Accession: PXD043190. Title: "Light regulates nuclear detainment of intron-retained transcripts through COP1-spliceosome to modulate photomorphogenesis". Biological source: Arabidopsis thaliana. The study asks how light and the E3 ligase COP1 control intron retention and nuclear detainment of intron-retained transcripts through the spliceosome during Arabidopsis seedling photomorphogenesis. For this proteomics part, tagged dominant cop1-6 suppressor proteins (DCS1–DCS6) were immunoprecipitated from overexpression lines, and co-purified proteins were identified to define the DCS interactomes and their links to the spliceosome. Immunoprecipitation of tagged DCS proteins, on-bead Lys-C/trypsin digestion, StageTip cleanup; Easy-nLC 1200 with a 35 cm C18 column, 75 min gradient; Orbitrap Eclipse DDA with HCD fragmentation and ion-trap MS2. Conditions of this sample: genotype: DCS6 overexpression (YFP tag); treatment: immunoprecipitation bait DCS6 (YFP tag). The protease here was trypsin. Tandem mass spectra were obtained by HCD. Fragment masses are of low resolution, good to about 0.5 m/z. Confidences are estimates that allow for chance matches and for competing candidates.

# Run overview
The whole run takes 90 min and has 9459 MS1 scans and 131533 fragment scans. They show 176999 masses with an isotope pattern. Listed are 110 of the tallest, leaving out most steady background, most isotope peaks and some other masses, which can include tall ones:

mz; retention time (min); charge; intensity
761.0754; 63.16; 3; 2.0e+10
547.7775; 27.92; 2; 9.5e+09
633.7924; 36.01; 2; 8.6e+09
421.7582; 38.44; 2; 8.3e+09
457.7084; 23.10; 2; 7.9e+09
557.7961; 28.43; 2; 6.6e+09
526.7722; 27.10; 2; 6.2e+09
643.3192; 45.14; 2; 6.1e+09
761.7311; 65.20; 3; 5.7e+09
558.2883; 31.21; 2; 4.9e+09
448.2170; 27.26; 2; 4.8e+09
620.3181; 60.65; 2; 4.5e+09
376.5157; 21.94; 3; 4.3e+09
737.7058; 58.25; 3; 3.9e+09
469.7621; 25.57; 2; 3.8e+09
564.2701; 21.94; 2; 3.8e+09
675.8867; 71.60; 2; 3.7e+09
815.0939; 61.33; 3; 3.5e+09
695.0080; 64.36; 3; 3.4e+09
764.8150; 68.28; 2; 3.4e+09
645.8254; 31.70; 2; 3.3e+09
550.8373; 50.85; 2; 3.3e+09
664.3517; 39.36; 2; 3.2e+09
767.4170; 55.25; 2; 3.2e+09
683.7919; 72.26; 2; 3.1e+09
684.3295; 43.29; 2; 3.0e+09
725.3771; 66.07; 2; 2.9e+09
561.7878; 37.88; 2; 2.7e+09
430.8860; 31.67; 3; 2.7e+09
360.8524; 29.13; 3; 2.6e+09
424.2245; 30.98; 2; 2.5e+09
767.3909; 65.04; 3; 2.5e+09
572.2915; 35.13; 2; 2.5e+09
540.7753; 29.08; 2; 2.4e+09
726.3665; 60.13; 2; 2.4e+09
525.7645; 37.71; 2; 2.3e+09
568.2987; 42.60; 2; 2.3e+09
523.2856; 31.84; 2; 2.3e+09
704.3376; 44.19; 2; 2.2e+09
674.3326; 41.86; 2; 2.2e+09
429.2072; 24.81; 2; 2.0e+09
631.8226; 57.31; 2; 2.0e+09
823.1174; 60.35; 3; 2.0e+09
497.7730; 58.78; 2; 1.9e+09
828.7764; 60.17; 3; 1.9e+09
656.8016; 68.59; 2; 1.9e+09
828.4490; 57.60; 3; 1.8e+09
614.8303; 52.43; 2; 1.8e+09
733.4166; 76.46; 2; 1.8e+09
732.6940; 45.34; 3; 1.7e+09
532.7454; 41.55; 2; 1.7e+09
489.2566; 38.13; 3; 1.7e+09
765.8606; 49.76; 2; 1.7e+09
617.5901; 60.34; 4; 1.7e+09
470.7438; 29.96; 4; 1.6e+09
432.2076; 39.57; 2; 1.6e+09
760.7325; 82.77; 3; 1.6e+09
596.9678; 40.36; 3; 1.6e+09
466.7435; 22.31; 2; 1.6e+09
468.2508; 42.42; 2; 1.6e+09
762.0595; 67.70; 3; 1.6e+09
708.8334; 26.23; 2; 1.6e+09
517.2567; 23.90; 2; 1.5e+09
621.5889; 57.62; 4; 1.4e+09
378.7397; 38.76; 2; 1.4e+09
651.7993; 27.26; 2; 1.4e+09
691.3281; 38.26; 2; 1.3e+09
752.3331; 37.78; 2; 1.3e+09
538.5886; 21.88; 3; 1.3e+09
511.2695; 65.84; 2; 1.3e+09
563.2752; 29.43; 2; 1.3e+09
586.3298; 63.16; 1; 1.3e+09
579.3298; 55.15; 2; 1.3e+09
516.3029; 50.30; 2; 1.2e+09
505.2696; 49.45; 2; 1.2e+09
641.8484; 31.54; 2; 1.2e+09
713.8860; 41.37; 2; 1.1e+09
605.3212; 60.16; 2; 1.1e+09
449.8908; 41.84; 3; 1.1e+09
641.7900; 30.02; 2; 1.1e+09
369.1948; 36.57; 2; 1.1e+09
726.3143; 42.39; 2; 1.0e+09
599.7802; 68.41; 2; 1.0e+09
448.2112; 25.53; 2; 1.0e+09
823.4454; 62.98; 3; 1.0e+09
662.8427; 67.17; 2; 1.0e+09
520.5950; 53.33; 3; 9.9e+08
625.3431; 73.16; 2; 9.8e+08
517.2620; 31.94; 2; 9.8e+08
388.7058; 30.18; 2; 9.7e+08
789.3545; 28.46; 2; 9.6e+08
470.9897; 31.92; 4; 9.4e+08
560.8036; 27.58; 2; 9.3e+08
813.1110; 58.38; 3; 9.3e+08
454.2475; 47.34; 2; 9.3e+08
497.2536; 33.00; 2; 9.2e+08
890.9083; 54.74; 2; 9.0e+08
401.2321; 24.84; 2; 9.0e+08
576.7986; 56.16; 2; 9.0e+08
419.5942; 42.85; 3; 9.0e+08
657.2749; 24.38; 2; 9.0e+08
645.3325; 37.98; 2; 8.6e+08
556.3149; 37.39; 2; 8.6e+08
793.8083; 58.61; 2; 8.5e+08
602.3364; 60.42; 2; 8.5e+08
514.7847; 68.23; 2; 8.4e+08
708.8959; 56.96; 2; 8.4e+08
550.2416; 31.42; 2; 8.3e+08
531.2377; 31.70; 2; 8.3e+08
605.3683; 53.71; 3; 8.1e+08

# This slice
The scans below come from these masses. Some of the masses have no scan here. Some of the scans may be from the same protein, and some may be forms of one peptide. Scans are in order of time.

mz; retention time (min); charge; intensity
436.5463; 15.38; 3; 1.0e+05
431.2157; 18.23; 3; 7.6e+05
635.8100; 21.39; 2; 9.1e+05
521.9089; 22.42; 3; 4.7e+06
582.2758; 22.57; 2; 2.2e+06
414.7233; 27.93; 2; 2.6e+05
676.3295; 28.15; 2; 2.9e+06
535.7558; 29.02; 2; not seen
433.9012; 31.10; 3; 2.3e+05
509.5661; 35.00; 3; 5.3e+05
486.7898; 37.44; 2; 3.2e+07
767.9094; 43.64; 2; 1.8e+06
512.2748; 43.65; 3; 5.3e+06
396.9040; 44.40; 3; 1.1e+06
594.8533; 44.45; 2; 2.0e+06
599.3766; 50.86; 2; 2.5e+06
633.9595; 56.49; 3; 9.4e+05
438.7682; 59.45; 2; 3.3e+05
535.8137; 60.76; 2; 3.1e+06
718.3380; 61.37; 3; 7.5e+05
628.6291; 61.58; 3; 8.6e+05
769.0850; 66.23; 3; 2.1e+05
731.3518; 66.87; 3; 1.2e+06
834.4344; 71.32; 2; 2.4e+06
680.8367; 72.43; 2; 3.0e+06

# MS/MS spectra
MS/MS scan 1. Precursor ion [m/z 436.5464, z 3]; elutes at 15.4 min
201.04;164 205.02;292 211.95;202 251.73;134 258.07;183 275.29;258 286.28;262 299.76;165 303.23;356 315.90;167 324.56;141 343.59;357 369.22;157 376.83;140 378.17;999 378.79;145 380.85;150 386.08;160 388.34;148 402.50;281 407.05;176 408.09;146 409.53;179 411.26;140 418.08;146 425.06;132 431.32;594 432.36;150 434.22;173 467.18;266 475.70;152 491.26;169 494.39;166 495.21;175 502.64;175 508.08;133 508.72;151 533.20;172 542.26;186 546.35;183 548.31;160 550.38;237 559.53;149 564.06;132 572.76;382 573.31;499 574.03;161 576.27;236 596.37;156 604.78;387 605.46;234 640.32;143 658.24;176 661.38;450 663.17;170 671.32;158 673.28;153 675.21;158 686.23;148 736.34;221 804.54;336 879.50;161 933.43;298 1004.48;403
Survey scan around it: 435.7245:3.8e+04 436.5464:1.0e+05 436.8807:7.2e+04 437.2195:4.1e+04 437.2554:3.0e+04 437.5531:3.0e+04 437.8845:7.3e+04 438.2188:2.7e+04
Best candidate: VGM[Oxidation]AEEEDKRK
Assignment confidence: 99%
Protein: Uncharacterized protein AT4g17720 (dl4895c, O23612)
Peak assignments: 303.23 [y2], 431.32 [y3], 432.36 [y3 M+1], 467.18 [y7²⁺], 546.35 [y4], 572.76 [b10-H2O²⁺ or b10-NH3²⁺], 576.27 [y9²⁺], 604.78 [y10²⁺], 804.54 [y6], 933.43 [y7], 1004.48 [y8]

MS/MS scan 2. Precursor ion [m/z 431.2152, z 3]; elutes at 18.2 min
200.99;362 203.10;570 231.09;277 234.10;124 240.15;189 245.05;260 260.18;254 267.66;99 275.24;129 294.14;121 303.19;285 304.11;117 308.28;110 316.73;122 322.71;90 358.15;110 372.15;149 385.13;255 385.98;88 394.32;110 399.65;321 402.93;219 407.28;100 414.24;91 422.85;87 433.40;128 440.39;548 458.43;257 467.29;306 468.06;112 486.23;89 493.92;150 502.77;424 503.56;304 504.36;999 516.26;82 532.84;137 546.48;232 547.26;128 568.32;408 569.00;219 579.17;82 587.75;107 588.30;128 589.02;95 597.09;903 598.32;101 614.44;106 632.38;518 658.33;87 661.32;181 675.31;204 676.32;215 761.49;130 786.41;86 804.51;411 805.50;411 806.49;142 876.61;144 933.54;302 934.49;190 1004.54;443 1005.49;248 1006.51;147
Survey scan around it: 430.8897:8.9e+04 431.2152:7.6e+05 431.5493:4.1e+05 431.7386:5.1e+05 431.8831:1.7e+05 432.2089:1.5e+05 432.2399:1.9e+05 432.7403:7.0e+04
Compared with scan 1, the neutral mass is about 15.99 Da lighter. Shared peaks include that scan's y2, y4, y6, y7, y7²⁺ and y8. Moved by the same mass, divided by the ion's charge: that scan's y9²⁺ to 568.32, y10²⁺ to 597.09.
Best candidate: VGMAEEEDKRK
Assignment confidence: 99%
Protein: Uncharacterized protein AT4g17720 (dl4895c, O23612)
Peak assignments: 260.18 [a3], 303.19 [y2], 402.93 [y6²⁺], 467.29 [y7²⁺], 486.23 [b9-H2O²⁺], 502.77 [y8²⁺], 546.48 [y4], 568.32 [y9²⁺], 597.09 [y10²⁺], 804.51 [y6], 933.54 [y7], 934.49 [y7 M+1], 1004.54 [y8], 1005.49 [y8 M+1]

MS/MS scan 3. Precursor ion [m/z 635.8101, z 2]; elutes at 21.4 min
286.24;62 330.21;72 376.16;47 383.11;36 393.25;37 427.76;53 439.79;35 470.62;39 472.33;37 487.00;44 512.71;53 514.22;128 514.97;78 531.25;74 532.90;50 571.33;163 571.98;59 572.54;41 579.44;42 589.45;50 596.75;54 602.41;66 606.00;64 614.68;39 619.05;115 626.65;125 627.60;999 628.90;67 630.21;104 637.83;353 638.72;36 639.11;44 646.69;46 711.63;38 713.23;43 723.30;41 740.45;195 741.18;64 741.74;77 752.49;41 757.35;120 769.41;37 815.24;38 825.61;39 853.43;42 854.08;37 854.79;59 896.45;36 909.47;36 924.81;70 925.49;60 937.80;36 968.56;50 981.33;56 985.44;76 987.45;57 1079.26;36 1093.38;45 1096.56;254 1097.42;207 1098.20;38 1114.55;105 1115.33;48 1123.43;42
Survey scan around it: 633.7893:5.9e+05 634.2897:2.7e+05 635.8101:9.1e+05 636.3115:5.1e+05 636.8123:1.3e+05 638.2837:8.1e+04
Best candidate: RENNPELAGDR
Assignment confidence: 99%
Protein: Eukaryotic translation initiation factor 2 subunit beta (EIF2B, Q41969)
Peak assignments: 286.24 [b2], 330.21 [y3-NH3], 383.11 [b3-NH3], 514.22 [b4], 531.25 [y5], 626.65 [prec-H2O²⁺], 723.30 [b6-NH3], 740.45 [b6], 757.35 [y7], 968.56 [y9-NH3], 985.44 [y9], 1096.56 [b10], 1097.42 [b10 M+1], 1114.55 [y10]

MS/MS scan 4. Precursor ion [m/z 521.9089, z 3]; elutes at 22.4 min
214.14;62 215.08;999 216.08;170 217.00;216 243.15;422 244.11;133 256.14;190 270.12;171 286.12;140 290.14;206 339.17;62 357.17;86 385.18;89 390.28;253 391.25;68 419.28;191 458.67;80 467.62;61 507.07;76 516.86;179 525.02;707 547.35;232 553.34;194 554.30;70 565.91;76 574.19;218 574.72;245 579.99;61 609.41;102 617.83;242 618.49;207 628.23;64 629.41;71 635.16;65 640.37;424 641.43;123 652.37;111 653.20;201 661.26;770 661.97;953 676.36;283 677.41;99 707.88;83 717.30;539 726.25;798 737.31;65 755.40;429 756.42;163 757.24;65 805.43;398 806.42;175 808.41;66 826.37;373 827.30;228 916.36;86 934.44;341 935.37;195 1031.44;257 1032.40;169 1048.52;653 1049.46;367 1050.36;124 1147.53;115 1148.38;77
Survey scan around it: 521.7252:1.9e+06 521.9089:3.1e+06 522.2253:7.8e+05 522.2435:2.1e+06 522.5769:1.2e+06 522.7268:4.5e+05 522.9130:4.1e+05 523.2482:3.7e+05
Best candidate: IESSVNEEEKEDR
Assignment confidence: 99%
Protein: At1g15730/F7H2_7 (At1g15730, Q9LMR1)
Peak assignments: 215.08 [a2], 243.15 [b2], 290.14 [y2], 419.28 [y3], 458.67 [y7-H2O²⁺], 467.62 [y7²⁺], 525.02 [y8²⁺], 547.35 [y4], 574.72 [y9²⁺], 617.83 [y10²⁺], 652.37 [y11-H2O²⁺], 661.26 [y11²⁺], 676.36 [y5], 677.41 [y5 M+1], 726.25 [y12²⁺], 805.43 [y6], 806.42 [y6 M+1], 934.44 [y7], 935.37 [y7 M+1], 1031.44 [y8-NH3], 1032.40 [y8-NH3 M+1], 1048.52 [y8], 1049.46 [y8 M+1], 1147.53 [y9], 1148.38 [y9 M+1]

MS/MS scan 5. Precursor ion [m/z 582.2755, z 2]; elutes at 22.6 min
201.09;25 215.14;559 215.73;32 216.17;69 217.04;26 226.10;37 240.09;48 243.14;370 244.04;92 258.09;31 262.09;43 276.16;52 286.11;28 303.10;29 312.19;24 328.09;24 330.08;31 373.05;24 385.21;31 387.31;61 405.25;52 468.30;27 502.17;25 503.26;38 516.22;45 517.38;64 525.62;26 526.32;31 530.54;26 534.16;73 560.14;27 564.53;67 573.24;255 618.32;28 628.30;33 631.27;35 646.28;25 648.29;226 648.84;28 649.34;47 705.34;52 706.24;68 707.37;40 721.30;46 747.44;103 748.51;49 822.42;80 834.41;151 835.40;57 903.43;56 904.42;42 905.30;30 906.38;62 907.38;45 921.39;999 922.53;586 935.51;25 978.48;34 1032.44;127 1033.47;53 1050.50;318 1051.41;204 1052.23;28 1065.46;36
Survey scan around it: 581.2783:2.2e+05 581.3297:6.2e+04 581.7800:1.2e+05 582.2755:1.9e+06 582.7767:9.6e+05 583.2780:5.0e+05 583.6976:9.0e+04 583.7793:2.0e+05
Compared with scan 4, this peptide measures about 400.17 Da lighter. Shared peaks include that scan's b2. Moved by the same mass: that scan's y5 to 276.16 (y2 here), y6 to 405.25 (y3 here), y7 to 534.16 (y4 here), y8 to 648.29 (y5 here), y9 to 747.44 (y6 here).
Best candidate: IESSVNEEEK
Assignment confidence: 99%
Protein: At1g15730/F7H2_7 (At1g15730, Q9LMR1)
Peak assignments: 215.14 [a2], 243.14 [b2], 276.16 [y2], 312.19 [b3-H2O], 330.08 [b3], 405.25 [y3], 534.16 [y4], 573.24 [prec-H2O²⁺], 631.27 [y5-NH3], 648.29 [y5], 747.44 [y6], 748.51 [y6 M+1], 834.41 [y7], 835.40 [y7 M+1], 903.43 [y8-H2O], 921.39 [y8], 922.53 [y8 M+1], 1032.44 [y9-H2O], 1050.50 [y9], 1051.41 [y9 M+1]

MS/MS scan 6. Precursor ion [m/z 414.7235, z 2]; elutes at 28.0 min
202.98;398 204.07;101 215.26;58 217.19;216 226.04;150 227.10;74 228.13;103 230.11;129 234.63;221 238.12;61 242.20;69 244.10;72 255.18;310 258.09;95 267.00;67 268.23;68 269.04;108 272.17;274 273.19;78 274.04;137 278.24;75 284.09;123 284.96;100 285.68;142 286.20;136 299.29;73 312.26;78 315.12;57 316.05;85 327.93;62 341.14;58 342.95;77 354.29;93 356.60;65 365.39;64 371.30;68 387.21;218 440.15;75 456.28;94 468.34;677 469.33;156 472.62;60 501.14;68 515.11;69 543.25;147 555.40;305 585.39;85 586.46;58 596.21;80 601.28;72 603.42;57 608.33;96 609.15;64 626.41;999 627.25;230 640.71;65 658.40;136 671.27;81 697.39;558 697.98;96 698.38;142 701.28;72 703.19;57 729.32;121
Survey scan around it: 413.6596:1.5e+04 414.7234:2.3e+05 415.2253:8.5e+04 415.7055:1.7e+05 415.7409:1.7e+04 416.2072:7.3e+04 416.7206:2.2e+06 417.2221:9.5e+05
Best candidate: MAASPVPR
Assignment confidence: 99%
Protein: Uncharacterized protein F5D21.24 (F5D21.24, Q9C8K6)
Peak assignments: 202.98 [b2], 234.63 [y4²⁺], 255.18 [y2-NH3], 272.17 [y2], 274.04 [b3], 354.29 [y3-NH3], 371.30 [y3], 440.15 [b5-H2O], 468.34 [y4], 469.33 [y4 M+1], 555.40 [y5], 608.33 [y6-H2O], 626.41 [y6], 627.25 [y6 M+1], 697.39 [y7]

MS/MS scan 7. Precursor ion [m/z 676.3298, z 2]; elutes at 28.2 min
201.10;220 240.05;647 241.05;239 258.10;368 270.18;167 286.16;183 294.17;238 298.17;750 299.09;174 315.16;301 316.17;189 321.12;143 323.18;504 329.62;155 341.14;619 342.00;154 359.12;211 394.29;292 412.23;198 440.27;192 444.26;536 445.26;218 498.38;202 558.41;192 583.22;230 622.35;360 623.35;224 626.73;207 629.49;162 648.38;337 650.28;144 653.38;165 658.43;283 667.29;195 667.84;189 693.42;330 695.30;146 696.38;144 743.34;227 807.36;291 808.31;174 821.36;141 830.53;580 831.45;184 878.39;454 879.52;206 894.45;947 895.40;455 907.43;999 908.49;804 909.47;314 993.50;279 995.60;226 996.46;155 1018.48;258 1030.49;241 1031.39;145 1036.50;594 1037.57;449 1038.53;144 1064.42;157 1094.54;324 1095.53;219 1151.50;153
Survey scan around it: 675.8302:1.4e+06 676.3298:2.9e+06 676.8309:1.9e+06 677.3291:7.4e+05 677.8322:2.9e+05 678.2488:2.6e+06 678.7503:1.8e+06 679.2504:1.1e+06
Best candidate: EQTVSNAGSAIM[Oxidation]K
Assignment confidence: 99%
Protein: Uncharacterized protein AT4g17720 (dl4895c, O23612)
Peak assignments: 240.05 [b2-H2O], 258.10 [b2], 294.17 [y2], 341.14 [b3-H2O], 359.12 [b3], 440.27 [b4-H2O], 622.35 [y6], 667.29 [prec-H2O²⁺], 693.42 [y7], 807.36 [y8], 808.31 [y8 M+1], 894.45 [y9], 895.40 [y9 M+1], 993.50 [y10], 1030.49 [a11], 1094.54 [y11], 1095.53 [y11 M+1]

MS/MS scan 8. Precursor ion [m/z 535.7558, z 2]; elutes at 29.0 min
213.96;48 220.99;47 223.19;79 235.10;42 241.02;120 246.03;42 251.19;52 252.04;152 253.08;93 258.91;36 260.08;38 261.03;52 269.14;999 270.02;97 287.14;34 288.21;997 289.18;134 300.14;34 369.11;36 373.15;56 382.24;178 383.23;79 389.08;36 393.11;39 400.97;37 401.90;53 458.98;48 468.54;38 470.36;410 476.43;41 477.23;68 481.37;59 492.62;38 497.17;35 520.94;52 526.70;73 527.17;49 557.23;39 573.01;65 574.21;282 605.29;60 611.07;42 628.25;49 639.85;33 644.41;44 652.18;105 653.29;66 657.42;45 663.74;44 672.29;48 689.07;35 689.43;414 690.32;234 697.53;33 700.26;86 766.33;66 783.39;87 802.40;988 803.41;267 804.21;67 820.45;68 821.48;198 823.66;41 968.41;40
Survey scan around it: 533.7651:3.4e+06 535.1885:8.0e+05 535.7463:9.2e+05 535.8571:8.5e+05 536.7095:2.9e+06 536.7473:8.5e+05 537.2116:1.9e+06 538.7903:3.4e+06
Best candidate: MHIDNGDIR
Assignment confidence: 99%
Protein: Putative receptor-like protein kinase (At2g37050, Q9ZQC2)
Peak assignments: 241.02 [a2], 251.19 [b2-H2O], 269.14 [b2], 288.21 [y2], 382.24 [b3], 470.36 [y8²⁺], 497.17 [b4], 574.21 [y5], 672.29 [y6-NH3], 689.43 [y6], 690.32 [y6 M+1], 766.33 [b7-NH3], 783.39 [b7], 802.40 [y7], 803.41 [y7 M+1]

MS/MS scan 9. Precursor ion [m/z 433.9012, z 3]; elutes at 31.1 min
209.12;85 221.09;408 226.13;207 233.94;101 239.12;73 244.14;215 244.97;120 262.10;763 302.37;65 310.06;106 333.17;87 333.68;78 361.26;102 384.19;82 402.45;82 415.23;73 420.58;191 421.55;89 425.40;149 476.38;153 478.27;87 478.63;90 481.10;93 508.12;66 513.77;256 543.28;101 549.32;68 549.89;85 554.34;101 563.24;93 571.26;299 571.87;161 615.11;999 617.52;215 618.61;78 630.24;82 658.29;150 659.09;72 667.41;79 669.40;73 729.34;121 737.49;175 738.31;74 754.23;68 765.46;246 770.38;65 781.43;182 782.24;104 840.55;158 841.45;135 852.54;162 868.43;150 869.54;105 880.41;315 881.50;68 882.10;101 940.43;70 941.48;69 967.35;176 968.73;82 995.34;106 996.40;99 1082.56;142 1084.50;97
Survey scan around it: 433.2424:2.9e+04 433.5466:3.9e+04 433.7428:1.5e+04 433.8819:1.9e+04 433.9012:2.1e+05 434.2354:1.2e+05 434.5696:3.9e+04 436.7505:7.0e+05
Best candidate: ASDAVREPLVDK
Assignment confidence: 99%
Protein: Sugar transporter ERD6-like 7 (At2g48020, P93051)
Peak assignments: 244.14 [y2-H2O], 262.10 [y2], 361.26 [y3], 478.63 [y8²⁺], 513.77 [y9²⁺], 554.34 [y5-NH3], 571.26 [y5 or y10²⁺], 615.11 [y11²⁺], 729.34 [b7]

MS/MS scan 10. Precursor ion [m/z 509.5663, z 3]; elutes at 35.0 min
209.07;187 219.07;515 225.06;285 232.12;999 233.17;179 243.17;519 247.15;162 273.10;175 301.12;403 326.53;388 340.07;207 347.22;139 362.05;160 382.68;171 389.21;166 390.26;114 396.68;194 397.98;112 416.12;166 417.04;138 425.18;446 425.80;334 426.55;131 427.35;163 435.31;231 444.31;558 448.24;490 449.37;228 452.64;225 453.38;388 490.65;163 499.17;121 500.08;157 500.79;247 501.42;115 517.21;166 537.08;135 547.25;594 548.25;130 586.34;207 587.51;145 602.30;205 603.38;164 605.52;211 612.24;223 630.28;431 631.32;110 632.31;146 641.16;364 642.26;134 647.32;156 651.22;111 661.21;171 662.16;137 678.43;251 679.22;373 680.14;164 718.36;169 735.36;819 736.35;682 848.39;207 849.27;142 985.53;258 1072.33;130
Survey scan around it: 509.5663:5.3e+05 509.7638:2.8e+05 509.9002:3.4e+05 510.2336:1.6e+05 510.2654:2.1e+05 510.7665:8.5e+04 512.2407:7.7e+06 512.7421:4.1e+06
Best candidate: DMAHSHLGMVTDGR
Assignment confidence: 99%
Protein: Uncharacterized protein F5D21.24 (F5D21.24, Q9C8K6)
Peak assignments: 219.07 [a2], 232.12 [y2], 247.15 [b2], 347.22 [y3], 396.68 [b7²⁺], 425.18 [b8²⁺ or y8²⁺], 448.24 [y4], 490.65 [b9²⁺], 537.08 [y10²⁺], 547.25 [y5], 548.25 [y5 M+1], 605.52 [y11²⁺], 641.16 [y12²⁺], 678.43 [y6], 679.22 [b6], 680.14 [b6 M+1], 718.36 [y7-NH3], 735.36 [y7], 848.39 [y8], 849.27 [y8 M+1], 985.53 [y9]

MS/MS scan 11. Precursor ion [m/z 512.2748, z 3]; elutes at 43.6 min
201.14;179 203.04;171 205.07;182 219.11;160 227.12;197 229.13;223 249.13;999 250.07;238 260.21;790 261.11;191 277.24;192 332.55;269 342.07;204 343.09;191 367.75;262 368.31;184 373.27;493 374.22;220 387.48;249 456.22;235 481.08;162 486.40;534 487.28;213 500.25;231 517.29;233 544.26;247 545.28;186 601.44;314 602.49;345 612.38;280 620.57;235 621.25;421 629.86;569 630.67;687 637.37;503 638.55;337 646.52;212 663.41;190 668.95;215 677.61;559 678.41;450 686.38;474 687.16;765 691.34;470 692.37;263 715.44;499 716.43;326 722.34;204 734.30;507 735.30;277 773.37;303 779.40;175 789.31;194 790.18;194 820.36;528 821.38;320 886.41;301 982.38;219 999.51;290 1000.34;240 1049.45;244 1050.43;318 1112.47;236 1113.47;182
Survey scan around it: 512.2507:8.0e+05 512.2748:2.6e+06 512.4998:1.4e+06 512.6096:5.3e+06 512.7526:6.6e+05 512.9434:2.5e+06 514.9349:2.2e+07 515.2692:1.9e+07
Best candidate: YIREEENDLLIK
Assignment confidence: 99%
Protein: Cytochrome P450 71B7 (CYP71B7, Q96514)
Peak assignments: 249.13 [a2], 260.21 [y2], 277.24 [b2], 373.27 [y3], 486.40 [y4], 544.26 [b4-H2O], 601.44 [y5], 629.86 [y10²⁺], 686.38 [y11²⁺], 691.34 [b5], 692.37 [b5 M+1], 715.44 [y6], 820.36 [b6], 821.38 [b6 M+1], 1049.45 [b8]

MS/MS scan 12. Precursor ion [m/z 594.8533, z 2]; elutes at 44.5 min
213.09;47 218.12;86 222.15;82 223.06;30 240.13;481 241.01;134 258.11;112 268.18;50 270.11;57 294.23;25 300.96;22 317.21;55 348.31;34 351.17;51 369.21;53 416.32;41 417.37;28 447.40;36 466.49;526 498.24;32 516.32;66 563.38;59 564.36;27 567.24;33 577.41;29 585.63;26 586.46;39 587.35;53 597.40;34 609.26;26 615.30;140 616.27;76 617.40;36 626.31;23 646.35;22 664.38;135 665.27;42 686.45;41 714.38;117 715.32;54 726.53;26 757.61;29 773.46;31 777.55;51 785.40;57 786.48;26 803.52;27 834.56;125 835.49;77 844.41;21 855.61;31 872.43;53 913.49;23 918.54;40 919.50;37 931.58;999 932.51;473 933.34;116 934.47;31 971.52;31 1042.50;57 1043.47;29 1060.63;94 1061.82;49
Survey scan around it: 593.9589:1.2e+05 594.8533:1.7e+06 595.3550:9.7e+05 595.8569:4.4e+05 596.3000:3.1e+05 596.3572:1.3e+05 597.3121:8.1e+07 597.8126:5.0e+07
Best candidate: KEPGITFVVAK
Assignment confidence: 99%
Protein: Aspartic proteinase A1 (APA1, O65390)
Peak assignments: 218.12 [y2], 240.13 [b2-H2O], 258.11 [b2], 317.21 [y3], 416.32 [y4], 466.49 [y9²⁺], 563.38 [y5], 564.36 [y5 M+1], 609.26 [b6-NH3], 626.31 [b6], 646.35 [y6-H2O], 664.38 [y6], 665.27 [y6 M+1], 773.46 [b7], 777.55 [y7], 834.56 [y8], 835.49 [y8 M+1], 872.43 [b8], 913.49 [y9-H2O], 931.58 [y9], 932.51 [y9 M+1], 971.52 [b9], 1060.63 [y10], 1061.82 [y10 M+1]

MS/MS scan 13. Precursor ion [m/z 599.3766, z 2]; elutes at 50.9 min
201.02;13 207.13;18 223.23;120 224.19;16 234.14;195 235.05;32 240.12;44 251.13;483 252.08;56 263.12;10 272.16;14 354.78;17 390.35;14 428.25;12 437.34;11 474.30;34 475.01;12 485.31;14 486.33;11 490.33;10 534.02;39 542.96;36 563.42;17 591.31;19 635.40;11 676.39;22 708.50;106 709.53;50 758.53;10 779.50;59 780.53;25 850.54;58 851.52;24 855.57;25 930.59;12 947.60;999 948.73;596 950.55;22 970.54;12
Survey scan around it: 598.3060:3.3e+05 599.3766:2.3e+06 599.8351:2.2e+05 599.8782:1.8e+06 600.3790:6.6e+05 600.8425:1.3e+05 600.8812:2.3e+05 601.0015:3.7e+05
Best candidate: LHPAAPLLLPR
Assignment confidence: 95%
Protein: Cytochrome P450 71B7 (CYP71B7, Q96514) (or a close relative)
Peak assignments: 223.23 [a2], 234.14 [b2-NH3], 251.13 [b2], 272.16 [y2], 474.30 [y9²⁺], 542.96 [y10²⁺], 708.50 [y6], 709.53 [y6 M+1], 779.50 [y7], 780.53 [y7 M+1], 850.54 [y8], 851.52 [y8 M+1], 947.60 [y9], 948.73 [y9 M+1]

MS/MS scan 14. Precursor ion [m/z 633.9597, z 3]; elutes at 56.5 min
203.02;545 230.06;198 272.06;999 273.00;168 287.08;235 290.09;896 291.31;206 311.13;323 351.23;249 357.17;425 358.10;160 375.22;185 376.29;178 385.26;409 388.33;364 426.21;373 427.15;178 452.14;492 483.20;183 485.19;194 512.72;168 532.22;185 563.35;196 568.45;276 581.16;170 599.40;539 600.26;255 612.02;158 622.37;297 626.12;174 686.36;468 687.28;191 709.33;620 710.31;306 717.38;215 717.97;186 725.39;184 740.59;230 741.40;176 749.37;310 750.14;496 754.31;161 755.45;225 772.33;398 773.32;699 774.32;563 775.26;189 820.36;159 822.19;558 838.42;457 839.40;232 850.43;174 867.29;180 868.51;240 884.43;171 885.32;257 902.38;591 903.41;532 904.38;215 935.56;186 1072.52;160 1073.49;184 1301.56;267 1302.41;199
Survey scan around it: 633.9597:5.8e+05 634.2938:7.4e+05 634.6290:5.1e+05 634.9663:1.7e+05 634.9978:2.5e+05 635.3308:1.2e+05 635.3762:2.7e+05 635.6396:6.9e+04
Best candidate: SDSLPVNDGLESSFTGM[Oxidation]K
Assignment confidence: 99%
Protein: Eukaryotic translation initiation factor 2 subunit beta (EIF2B, Q41969)
Peak assignments: 203.02 [b2], 272.06 [b3-H2O], 290.09 [b3], 351.23 [y3], 375.22 [a4], 452.14 [y4], 599.40 [y5 or b6], 686.36 [y6], 687.28 [y6 M+1], 749.37 [y14²⁺], 773.32 [y7], 868.51 [b17-H2O²⁺], 884.43 [y8-H2O], 885.32 [b9 or y8-NH3], 902.38 [y8], 1072.52 [y10], 1301.56 [y12 or b13]

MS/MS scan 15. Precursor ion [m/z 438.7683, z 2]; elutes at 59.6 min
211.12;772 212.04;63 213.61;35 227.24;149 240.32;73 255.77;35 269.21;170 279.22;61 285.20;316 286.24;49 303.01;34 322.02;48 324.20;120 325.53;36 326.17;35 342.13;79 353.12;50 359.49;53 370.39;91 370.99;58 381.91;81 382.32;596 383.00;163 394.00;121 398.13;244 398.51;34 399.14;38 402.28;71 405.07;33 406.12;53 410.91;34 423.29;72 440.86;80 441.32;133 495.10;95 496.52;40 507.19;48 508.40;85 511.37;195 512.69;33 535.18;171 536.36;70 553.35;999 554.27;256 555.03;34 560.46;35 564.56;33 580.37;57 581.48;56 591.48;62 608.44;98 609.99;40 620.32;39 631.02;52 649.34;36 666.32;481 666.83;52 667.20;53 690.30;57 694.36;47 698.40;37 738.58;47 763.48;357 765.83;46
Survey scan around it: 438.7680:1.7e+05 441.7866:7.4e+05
Best candidate: LPIIGNLH
Assignment confidence: 20%
Also possible: LPLIGNLH (confidence 20%); LPILGNIH (confidence 20%); LPIIGNIH (confidence 20%); none of these (confidence 20%)
The sequence fits with Ile and with Leu.
Protein: Cytochrome P450 71B7 (CYP71B7, Q96514) (or a close relative), if the peptide is right
Peak assignments (first sequence): 211.12 [b2], 269.21 [y2], 324.20 [b3], 382.32 [y7²⁺], 553.35 [y5], 554.27 [y5 M+1], 608.44 [b6], 649.34 [y6-NH3], 666.32 [y6], 763.48 [y7]

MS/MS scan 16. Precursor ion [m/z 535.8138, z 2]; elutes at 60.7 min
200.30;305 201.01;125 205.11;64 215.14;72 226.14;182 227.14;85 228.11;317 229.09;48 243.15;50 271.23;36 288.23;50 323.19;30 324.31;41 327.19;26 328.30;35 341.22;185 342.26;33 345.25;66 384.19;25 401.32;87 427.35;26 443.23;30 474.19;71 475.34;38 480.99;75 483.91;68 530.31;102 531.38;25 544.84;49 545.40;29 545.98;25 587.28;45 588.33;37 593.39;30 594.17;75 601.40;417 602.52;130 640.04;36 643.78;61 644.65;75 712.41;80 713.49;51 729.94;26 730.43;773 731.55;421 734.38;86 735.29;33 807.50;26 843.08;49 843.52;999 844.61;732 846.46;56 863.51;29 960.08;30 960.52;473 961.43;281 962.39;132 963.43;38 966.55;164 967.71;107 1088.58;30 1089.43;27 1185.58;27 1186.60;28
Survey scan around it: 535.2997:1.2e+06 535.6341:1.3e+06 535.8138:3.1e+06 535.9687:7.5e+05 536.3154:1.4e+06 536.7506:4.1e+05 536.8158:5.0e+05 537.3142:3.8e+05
Best candidate: NLLEAEILR
Assignment confidence: 99%
Protein: Zinc finger CCCH domain-containing protein 19 (NERD, Q9SIV5)
Peak assignments: 200.30 [a2], 228.11 [b2], 271.23 [y2-NH3], 288.23 [y2], 323.19 [b3-H2O], 324.31 [b3-NH3], 341.22 [b3], 384.19 [y3-NH3], 401.32 [y3], 530.31 [y4], 531.38 [y4 M+1], 601.40 [y5], 602.52 [y5 M+1], 712.41 [y6-H2O], 730.43 [y6], 731.55 [y6 M+1], 843.52 [y7]

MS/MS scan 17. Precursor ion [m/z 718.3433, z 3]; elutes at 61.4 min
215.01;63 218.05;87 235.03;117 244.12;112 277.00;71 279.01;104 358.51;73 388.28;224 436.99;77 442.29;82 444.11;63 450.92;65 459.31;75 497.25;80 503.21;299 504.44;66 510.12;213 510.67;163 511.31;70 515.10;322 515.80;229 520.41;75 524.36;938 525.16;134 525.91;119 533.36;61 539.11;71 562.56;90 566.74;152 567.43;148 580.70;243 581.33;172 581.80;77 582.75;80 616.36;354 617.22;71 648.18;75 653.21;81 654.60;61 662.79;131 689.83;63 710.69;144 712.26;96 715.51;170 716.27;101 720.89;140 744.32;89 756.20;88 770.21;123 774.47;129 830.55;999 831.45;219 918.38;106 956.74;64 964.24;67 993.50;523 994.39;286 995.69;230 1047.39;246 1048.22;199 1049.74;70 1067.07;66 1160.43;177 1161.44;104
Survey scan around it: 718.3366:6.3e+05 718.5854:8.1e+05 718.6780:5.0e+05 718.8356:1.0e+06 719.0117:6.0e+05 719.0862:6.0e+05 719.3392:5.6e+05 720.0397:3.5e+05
Best candidate: DQEHPHSSEIYDVIDGLAK
Assignment confidence: 99%
Protein: Pentatricopeptide repeat-containing protein At3g22150, chloroplastic (PCMP-E95, Q9LIE7)
Peak assignments: 218.05 [y2], 244.12 [b2], 358.51 [y7²⁺], 388.28 [y4], 497.25 [y9²⁺], 503.21 [y5], 510.12 [b4], 515.10 [b9-H2O²⁺], 524.36 [b9²⁺], 580.70 [b10²⁺], 616.36 [y6], 617.22 [y6 M+1], 715.51 [y7], 744.32 [b6], 830.55 [y8], 918.38 [b8], 993.50 [y9], 994.39 [y9 M+1], 1047.39 [b9], 1048.22 [b9 M+1], 1160.43 [b10], 1161.44 [b10 M+1]

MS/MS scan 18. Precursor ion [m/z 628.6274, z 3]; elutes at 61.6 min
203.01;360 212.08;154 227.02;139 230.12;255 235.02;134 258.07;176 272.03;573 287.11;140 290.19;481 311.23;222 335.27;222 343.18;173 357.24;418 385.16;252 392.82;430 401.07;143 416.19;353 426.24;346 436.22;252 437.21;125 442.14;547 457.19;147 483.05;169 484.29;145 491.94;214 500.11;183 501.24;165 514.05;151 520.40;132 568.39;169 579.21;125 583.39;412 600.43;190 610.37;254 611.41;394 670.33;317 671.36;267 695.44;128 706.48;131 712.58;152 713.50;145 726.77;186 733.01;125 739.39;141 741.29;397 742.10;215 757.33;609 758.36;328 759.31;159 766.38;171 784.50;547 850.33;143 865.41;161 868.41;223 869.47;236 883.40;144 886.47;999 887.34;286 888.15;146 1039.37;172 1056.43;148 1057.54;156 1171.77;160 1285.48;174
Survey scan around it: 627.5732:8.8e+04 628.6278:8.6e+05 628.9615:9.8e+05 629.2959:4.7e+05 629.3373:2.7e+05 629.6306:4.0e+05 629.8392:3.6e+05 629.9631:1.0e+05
Compared with scan 14, the neutral mass is about 16.00 Da lighter. Shared peaks include that scan's b2 and b3. Moved by the same mass: that scan's y3 to 335.27, y4 to 436.22, y6 to 670.33, y7 to 757.33, y8 to 886.47.
Best candidate: SDSLPVNDGLESSFTGMK
Assignment confidence: 99%
Protein: Eukaryotic translation initiation factor 2 subunit beta (EIF2B, Q41969)
Peak assignments: 203.01 [b2], 272.03 [b3-H2O], 290.19 [b3], 335.27 [y3], 385.16 [b4-H2O], 436.22 [y4], 583.39 [y5], 670.33 [y6], 695.44 [b7-H2O], 739.39 [y7-H2O], 741.29 [y14²⁺], 757.33 [y7], 758.36 [y7 M+1], 766.38 [b15-H2O²⁺], 868.41 [y8-H2O or b9-NH3], 869.47 [b17²⁺ or y8-NH3], 886.47 [y8], 887.34 [y8 M+1], 1056.43 [y10], 1285.48 [y12]

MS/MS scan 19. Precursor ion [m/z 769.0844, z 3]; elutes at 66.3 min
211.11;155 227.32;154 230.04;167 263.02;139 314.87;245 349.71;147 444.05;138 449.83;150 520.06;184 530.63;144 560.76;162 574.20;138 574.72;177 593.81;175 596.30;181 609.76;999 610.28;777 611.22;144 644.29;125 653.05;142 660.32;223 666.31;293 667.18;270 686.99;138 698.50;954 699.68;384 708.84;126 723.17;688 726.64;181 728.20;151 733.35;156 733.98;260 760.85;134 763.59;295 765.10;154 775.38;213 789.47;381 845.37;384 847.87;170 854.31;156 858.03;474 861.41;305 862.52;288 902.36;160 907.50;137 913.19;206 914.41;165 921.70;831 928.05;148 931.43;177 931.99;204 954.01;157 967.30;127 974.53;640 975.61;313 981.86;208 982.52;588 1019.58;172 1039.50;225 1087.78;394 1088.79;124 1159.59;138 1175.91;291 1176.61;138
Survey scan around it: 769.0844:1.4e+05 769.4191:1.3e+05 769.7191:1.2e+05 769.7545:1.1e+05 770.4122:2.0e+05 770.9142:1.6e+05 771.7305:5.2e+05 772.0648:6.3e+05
Best candidate: GGDITFHGPHQAILYPIISLR
Assignment confidence: 99%
Protein: Octanoyltransferase LIP2, mitochondrial (LIP2, Q9SXP7)
Peak assignments: 230.04 [b3], 349.71 [y6²⁺], 444.05 [b5], 574.72 [b11²⁺], 609.76 [b12²⁺], 644.29 [y11²⁺ or b18³⁺], 666.31 [b13²⁺], 698.50 [y6], 699.68 [y6 M+1], 723.17 [b14²⁺], 728.20 [b7], 760.85 [y13²⁺], 789.47 [y14²⁺], 858.03 [y15²⁺], 861.41 [y7], 931.99 [y16²⁺], 974.53 [y8], 975.61 [y8 M+1], 982.52 [y17²⁺], 1019.58 [b10], 1087.78 [y9], 1088.79 [y9 M+1]

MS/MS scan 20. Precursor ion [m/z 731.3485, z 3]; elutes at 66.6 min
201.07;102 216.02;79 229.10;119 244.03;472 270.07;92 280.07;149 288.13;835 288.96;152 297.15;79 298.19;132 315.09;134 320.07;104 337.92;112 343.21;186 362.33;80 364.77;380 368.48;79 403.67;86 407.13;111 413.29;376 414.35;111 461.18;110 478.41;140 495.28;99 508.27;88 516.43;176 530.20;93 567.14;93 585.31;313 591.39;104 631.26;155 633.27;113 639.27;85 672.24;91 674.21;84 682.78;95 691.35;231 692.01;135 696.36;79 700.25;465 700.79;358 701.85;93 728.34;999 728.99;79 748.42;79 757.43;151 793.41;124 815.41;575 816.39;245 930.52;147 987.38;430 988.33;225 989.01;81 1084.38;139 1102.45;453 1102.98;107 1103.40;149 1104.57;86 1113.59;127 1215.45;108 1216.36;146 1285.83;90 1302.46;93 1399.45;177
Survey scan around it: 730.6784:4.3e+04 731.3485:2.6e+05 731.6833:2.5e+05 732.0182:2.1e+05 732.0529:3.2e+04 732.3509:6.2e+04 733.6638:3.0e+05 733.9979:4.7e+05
Best candidate: GGEVYSSLPSLDGDSPDLDIR
Assignment confidence: 99%
Protein: SWI/SNF complex subunit SWI3C (SWI3C, Q9XI07)
Peak assignments: 216.02 [a3], 244.03 [b3], 270.07 [y2-H2O], 288.13 [y2], 297.15 [b6²⁺], 315.09 [a4], 343.21 [b4], 364.77 [y6²⁺], 631.26 [y5], 691.35 [y13-H2O²⁺], 700.25 [y13²⁺], 728.34 [y6], 793.41 [b8], 815.41 [y7], 816.39 [y7 M+1], 930.52 [y8], 987.38 [y9], 988.33 [y9 M+1], 1102.45 [y10], 1215.45 [y11], 1302.46 [y12]

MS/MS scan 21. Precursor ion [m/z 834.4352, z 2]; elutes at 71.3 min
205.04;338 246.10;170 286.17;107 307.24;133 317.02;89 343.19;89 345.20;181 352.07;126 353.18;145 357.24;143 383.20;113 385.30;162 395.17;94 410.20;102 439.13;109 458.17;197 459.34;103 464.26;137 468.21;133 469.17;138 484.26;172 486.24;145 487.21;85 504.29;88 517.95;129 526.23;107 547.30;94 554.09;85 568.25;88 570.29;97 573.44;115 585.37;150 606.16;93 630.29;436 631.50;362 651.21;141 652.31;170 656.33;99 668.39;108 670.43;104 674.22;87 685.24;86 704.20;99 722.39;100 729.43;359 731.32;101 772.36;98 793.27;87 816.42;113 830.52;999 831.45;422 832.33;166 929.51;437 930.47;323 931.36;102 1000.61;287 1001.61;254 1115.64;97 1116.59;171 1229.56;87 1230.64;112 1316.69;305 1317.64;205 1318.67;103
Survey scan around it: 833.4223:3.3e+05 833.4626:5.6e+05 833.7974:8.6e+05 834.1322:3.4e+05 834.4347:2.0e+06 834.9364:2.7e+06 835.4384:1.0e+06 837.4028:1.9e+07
Best candidate: GFFSNDAVTVGDLVVK
Assignment confidence: 99%
Protein: Aspartic proteinase A1 (APA1, O65390)
Peak assignments: 205.04 [b2], 246.10 [y2], 345.20 [y3], 352.07 [b3], 439.13 [b4], 458.17 [y4], 573.44 [y5], 630.29 [y6], 651.21 [b6-NH3], 729.43 [y7], 830.52 [y8], 831.45 [y8 M+1], 929.51 [y9], 930.47 [y9 M+1], 1000.61 [y10], 1115.64 [y11], 1229.56 [y12], 1316.69 [y13], 1317.64 [y13 M+1]

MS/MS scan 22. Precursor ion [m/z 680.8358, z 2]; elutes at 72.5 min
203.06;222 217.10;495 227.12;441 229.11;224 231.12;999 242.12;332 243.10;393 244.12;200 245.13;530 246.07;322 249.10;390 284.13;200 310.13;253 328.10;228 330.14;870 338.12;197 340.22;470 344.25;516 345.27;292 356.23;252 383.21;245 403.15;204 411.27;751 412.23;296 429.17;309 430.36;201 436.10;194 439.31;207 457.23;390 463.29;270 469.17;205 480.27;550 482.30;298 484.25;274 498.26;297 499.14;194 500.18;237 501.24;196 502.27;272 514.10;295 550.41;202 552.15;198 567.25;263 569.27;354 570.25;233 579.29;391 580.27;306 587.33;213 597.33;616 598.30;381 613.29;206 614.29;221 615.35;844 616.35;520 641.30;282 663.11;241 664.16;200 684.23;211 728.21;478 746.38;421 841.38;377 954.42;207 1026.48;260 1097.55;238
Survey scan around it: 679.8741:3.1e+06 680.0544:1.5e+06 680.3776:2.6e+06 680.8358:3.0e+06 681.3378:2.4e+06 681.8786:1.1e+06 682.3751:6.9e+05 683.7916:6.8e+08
Best candidate: TDLVGEPELASVM
Assignment confidence: 99%
Protein: At1g15730/F7H2_7 (At1g15730, Q9LMR1)
Peak assignments: 217.10 [b2], 231.12 [y2-H2O], 249.10 [y2], 330.14 [b3], 411.27 [b4-H2O], 429.17 [b4], 502.27 [y5-H2O], 587.33 [a6], 615.35 [b6], 746.38 [y7], 841.38 [b8], 954.42 [b9]

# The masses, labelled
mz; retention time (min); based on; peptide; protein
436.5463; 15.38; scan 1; VGM[Oxidation]AEEEDKRK; Uncharacterized protein AT4g17720 (O23612)
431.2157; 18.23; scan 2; VGMAEEEDKRK; Uncharacterized protein AT4g17720 (O23612)
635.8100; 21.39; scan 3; RENNPELAGDR; EIF2B
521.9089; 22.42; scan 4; IESSVNEEEKEDR; At1g15730/F7H2_7 (Q9LMR1)
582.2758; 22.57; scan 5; IESSVNEEEK; At1g15730/F7H2_7 (Q9LMR1)
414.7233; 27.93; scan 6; MAASPVPR; F5D21.24
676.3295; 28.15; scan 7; EQTVSNAGSAIM[Oxidation]K; Uncharacterized protein AT4g17720 (O23612)
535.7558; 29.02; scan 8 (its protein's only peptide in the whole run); MHIDNGDIR; Putative receptor-like protein kinase (Q9ZQC2) (rests on one peptide)
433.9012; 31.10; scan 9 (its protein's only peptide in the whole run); ASDAVREPLVDK; At2g48020 (rests on one peptide)
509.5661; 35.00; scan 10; DMAHSHLGMVTDGR; F5D21.24
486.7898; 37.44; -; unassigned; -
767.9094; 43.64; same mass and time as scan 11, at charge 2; YIREEENDLLIK; CYP71B7
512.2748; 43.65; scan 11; YIREEENDLLIK; CYP71B7
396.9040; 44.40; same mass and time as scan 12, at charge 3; KEPGITFVVAK; APA1
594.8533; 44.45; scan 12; KEPGITFVVAK; APA1
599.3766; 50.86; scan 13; LHPAAPLLLPR; CYP71B7 (or a close relative)
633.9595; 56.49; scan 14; SDSLPVNDGLESSFTGM[Oxidation]K; EIF2B
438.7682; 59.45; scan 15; LPIIGNLH (only a guess); CYP71B7 (or a close relative), if the peptide is right
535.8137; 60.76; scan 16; NLLEAEILR; NERD
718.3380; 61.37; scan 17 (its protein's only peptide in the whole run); DQEHPHSSEIYDVIDGLAK; PCMP-E95 (rests on one peptide)
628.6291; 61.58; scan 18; SDSLPVNDGLESSFTGMK; EIF2B
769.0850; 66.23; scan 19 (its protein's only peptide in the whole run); GGDITFHGPHQAILYPIISLR; LIP2 (rests on one peptide)
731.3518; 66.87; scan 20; GGEVYSSLPSLDGDSPDLDIR; SWI3C
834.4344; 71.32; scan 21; GFFSNDAVTVGDLVVK; APA1
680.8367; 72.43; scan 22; TDLVGEPELASVM; At1g15730/F7H2_7 (Q9LMR1)

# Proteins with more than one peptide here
- Scans 1, 2 and 7: 2 peptides of Uncharacterized protein AT4g17720 (dl4895c, O23612). These scans cover residues 200-212 and 245-255 of its 321 residues.
- Scans 3, 14 and 18: 2 peptides of Eukaryotic translation initiation factor 2 subunit beta (EIF2B, Q41969). These scans cover residues 47-64 and 130-140 of its 268 residues.
- Scans 4, 5 and 22: 3 peptides of At1g15730/F7H2_7 (At1g15730, Q9LMR1). These scans cover residues 254-266 and 302-314 of its 448 residues.
- Scans 6 and 10: 2 peptides of Uncharacterized protein F5D21.24 (F5D21.24, Q9C8K6). These scans cover residues 712-719 and 766-779 of its 1036 residues.
- Scans 11 and 13: 2 peptides of Cytochrome P450 71B7 (CYP71B7, Q96514). These scans cover residues 146-157 and 368-378 of its 504 residues. 1 of the peptides could also come from a close relative. Scan 15 may belong here too.
- Scans 12 and 21: 2 peptides of Aspartic proteinase A1 (APA1, O65390). These scans cover residues 151-166 and 175-185 of its 506 residues.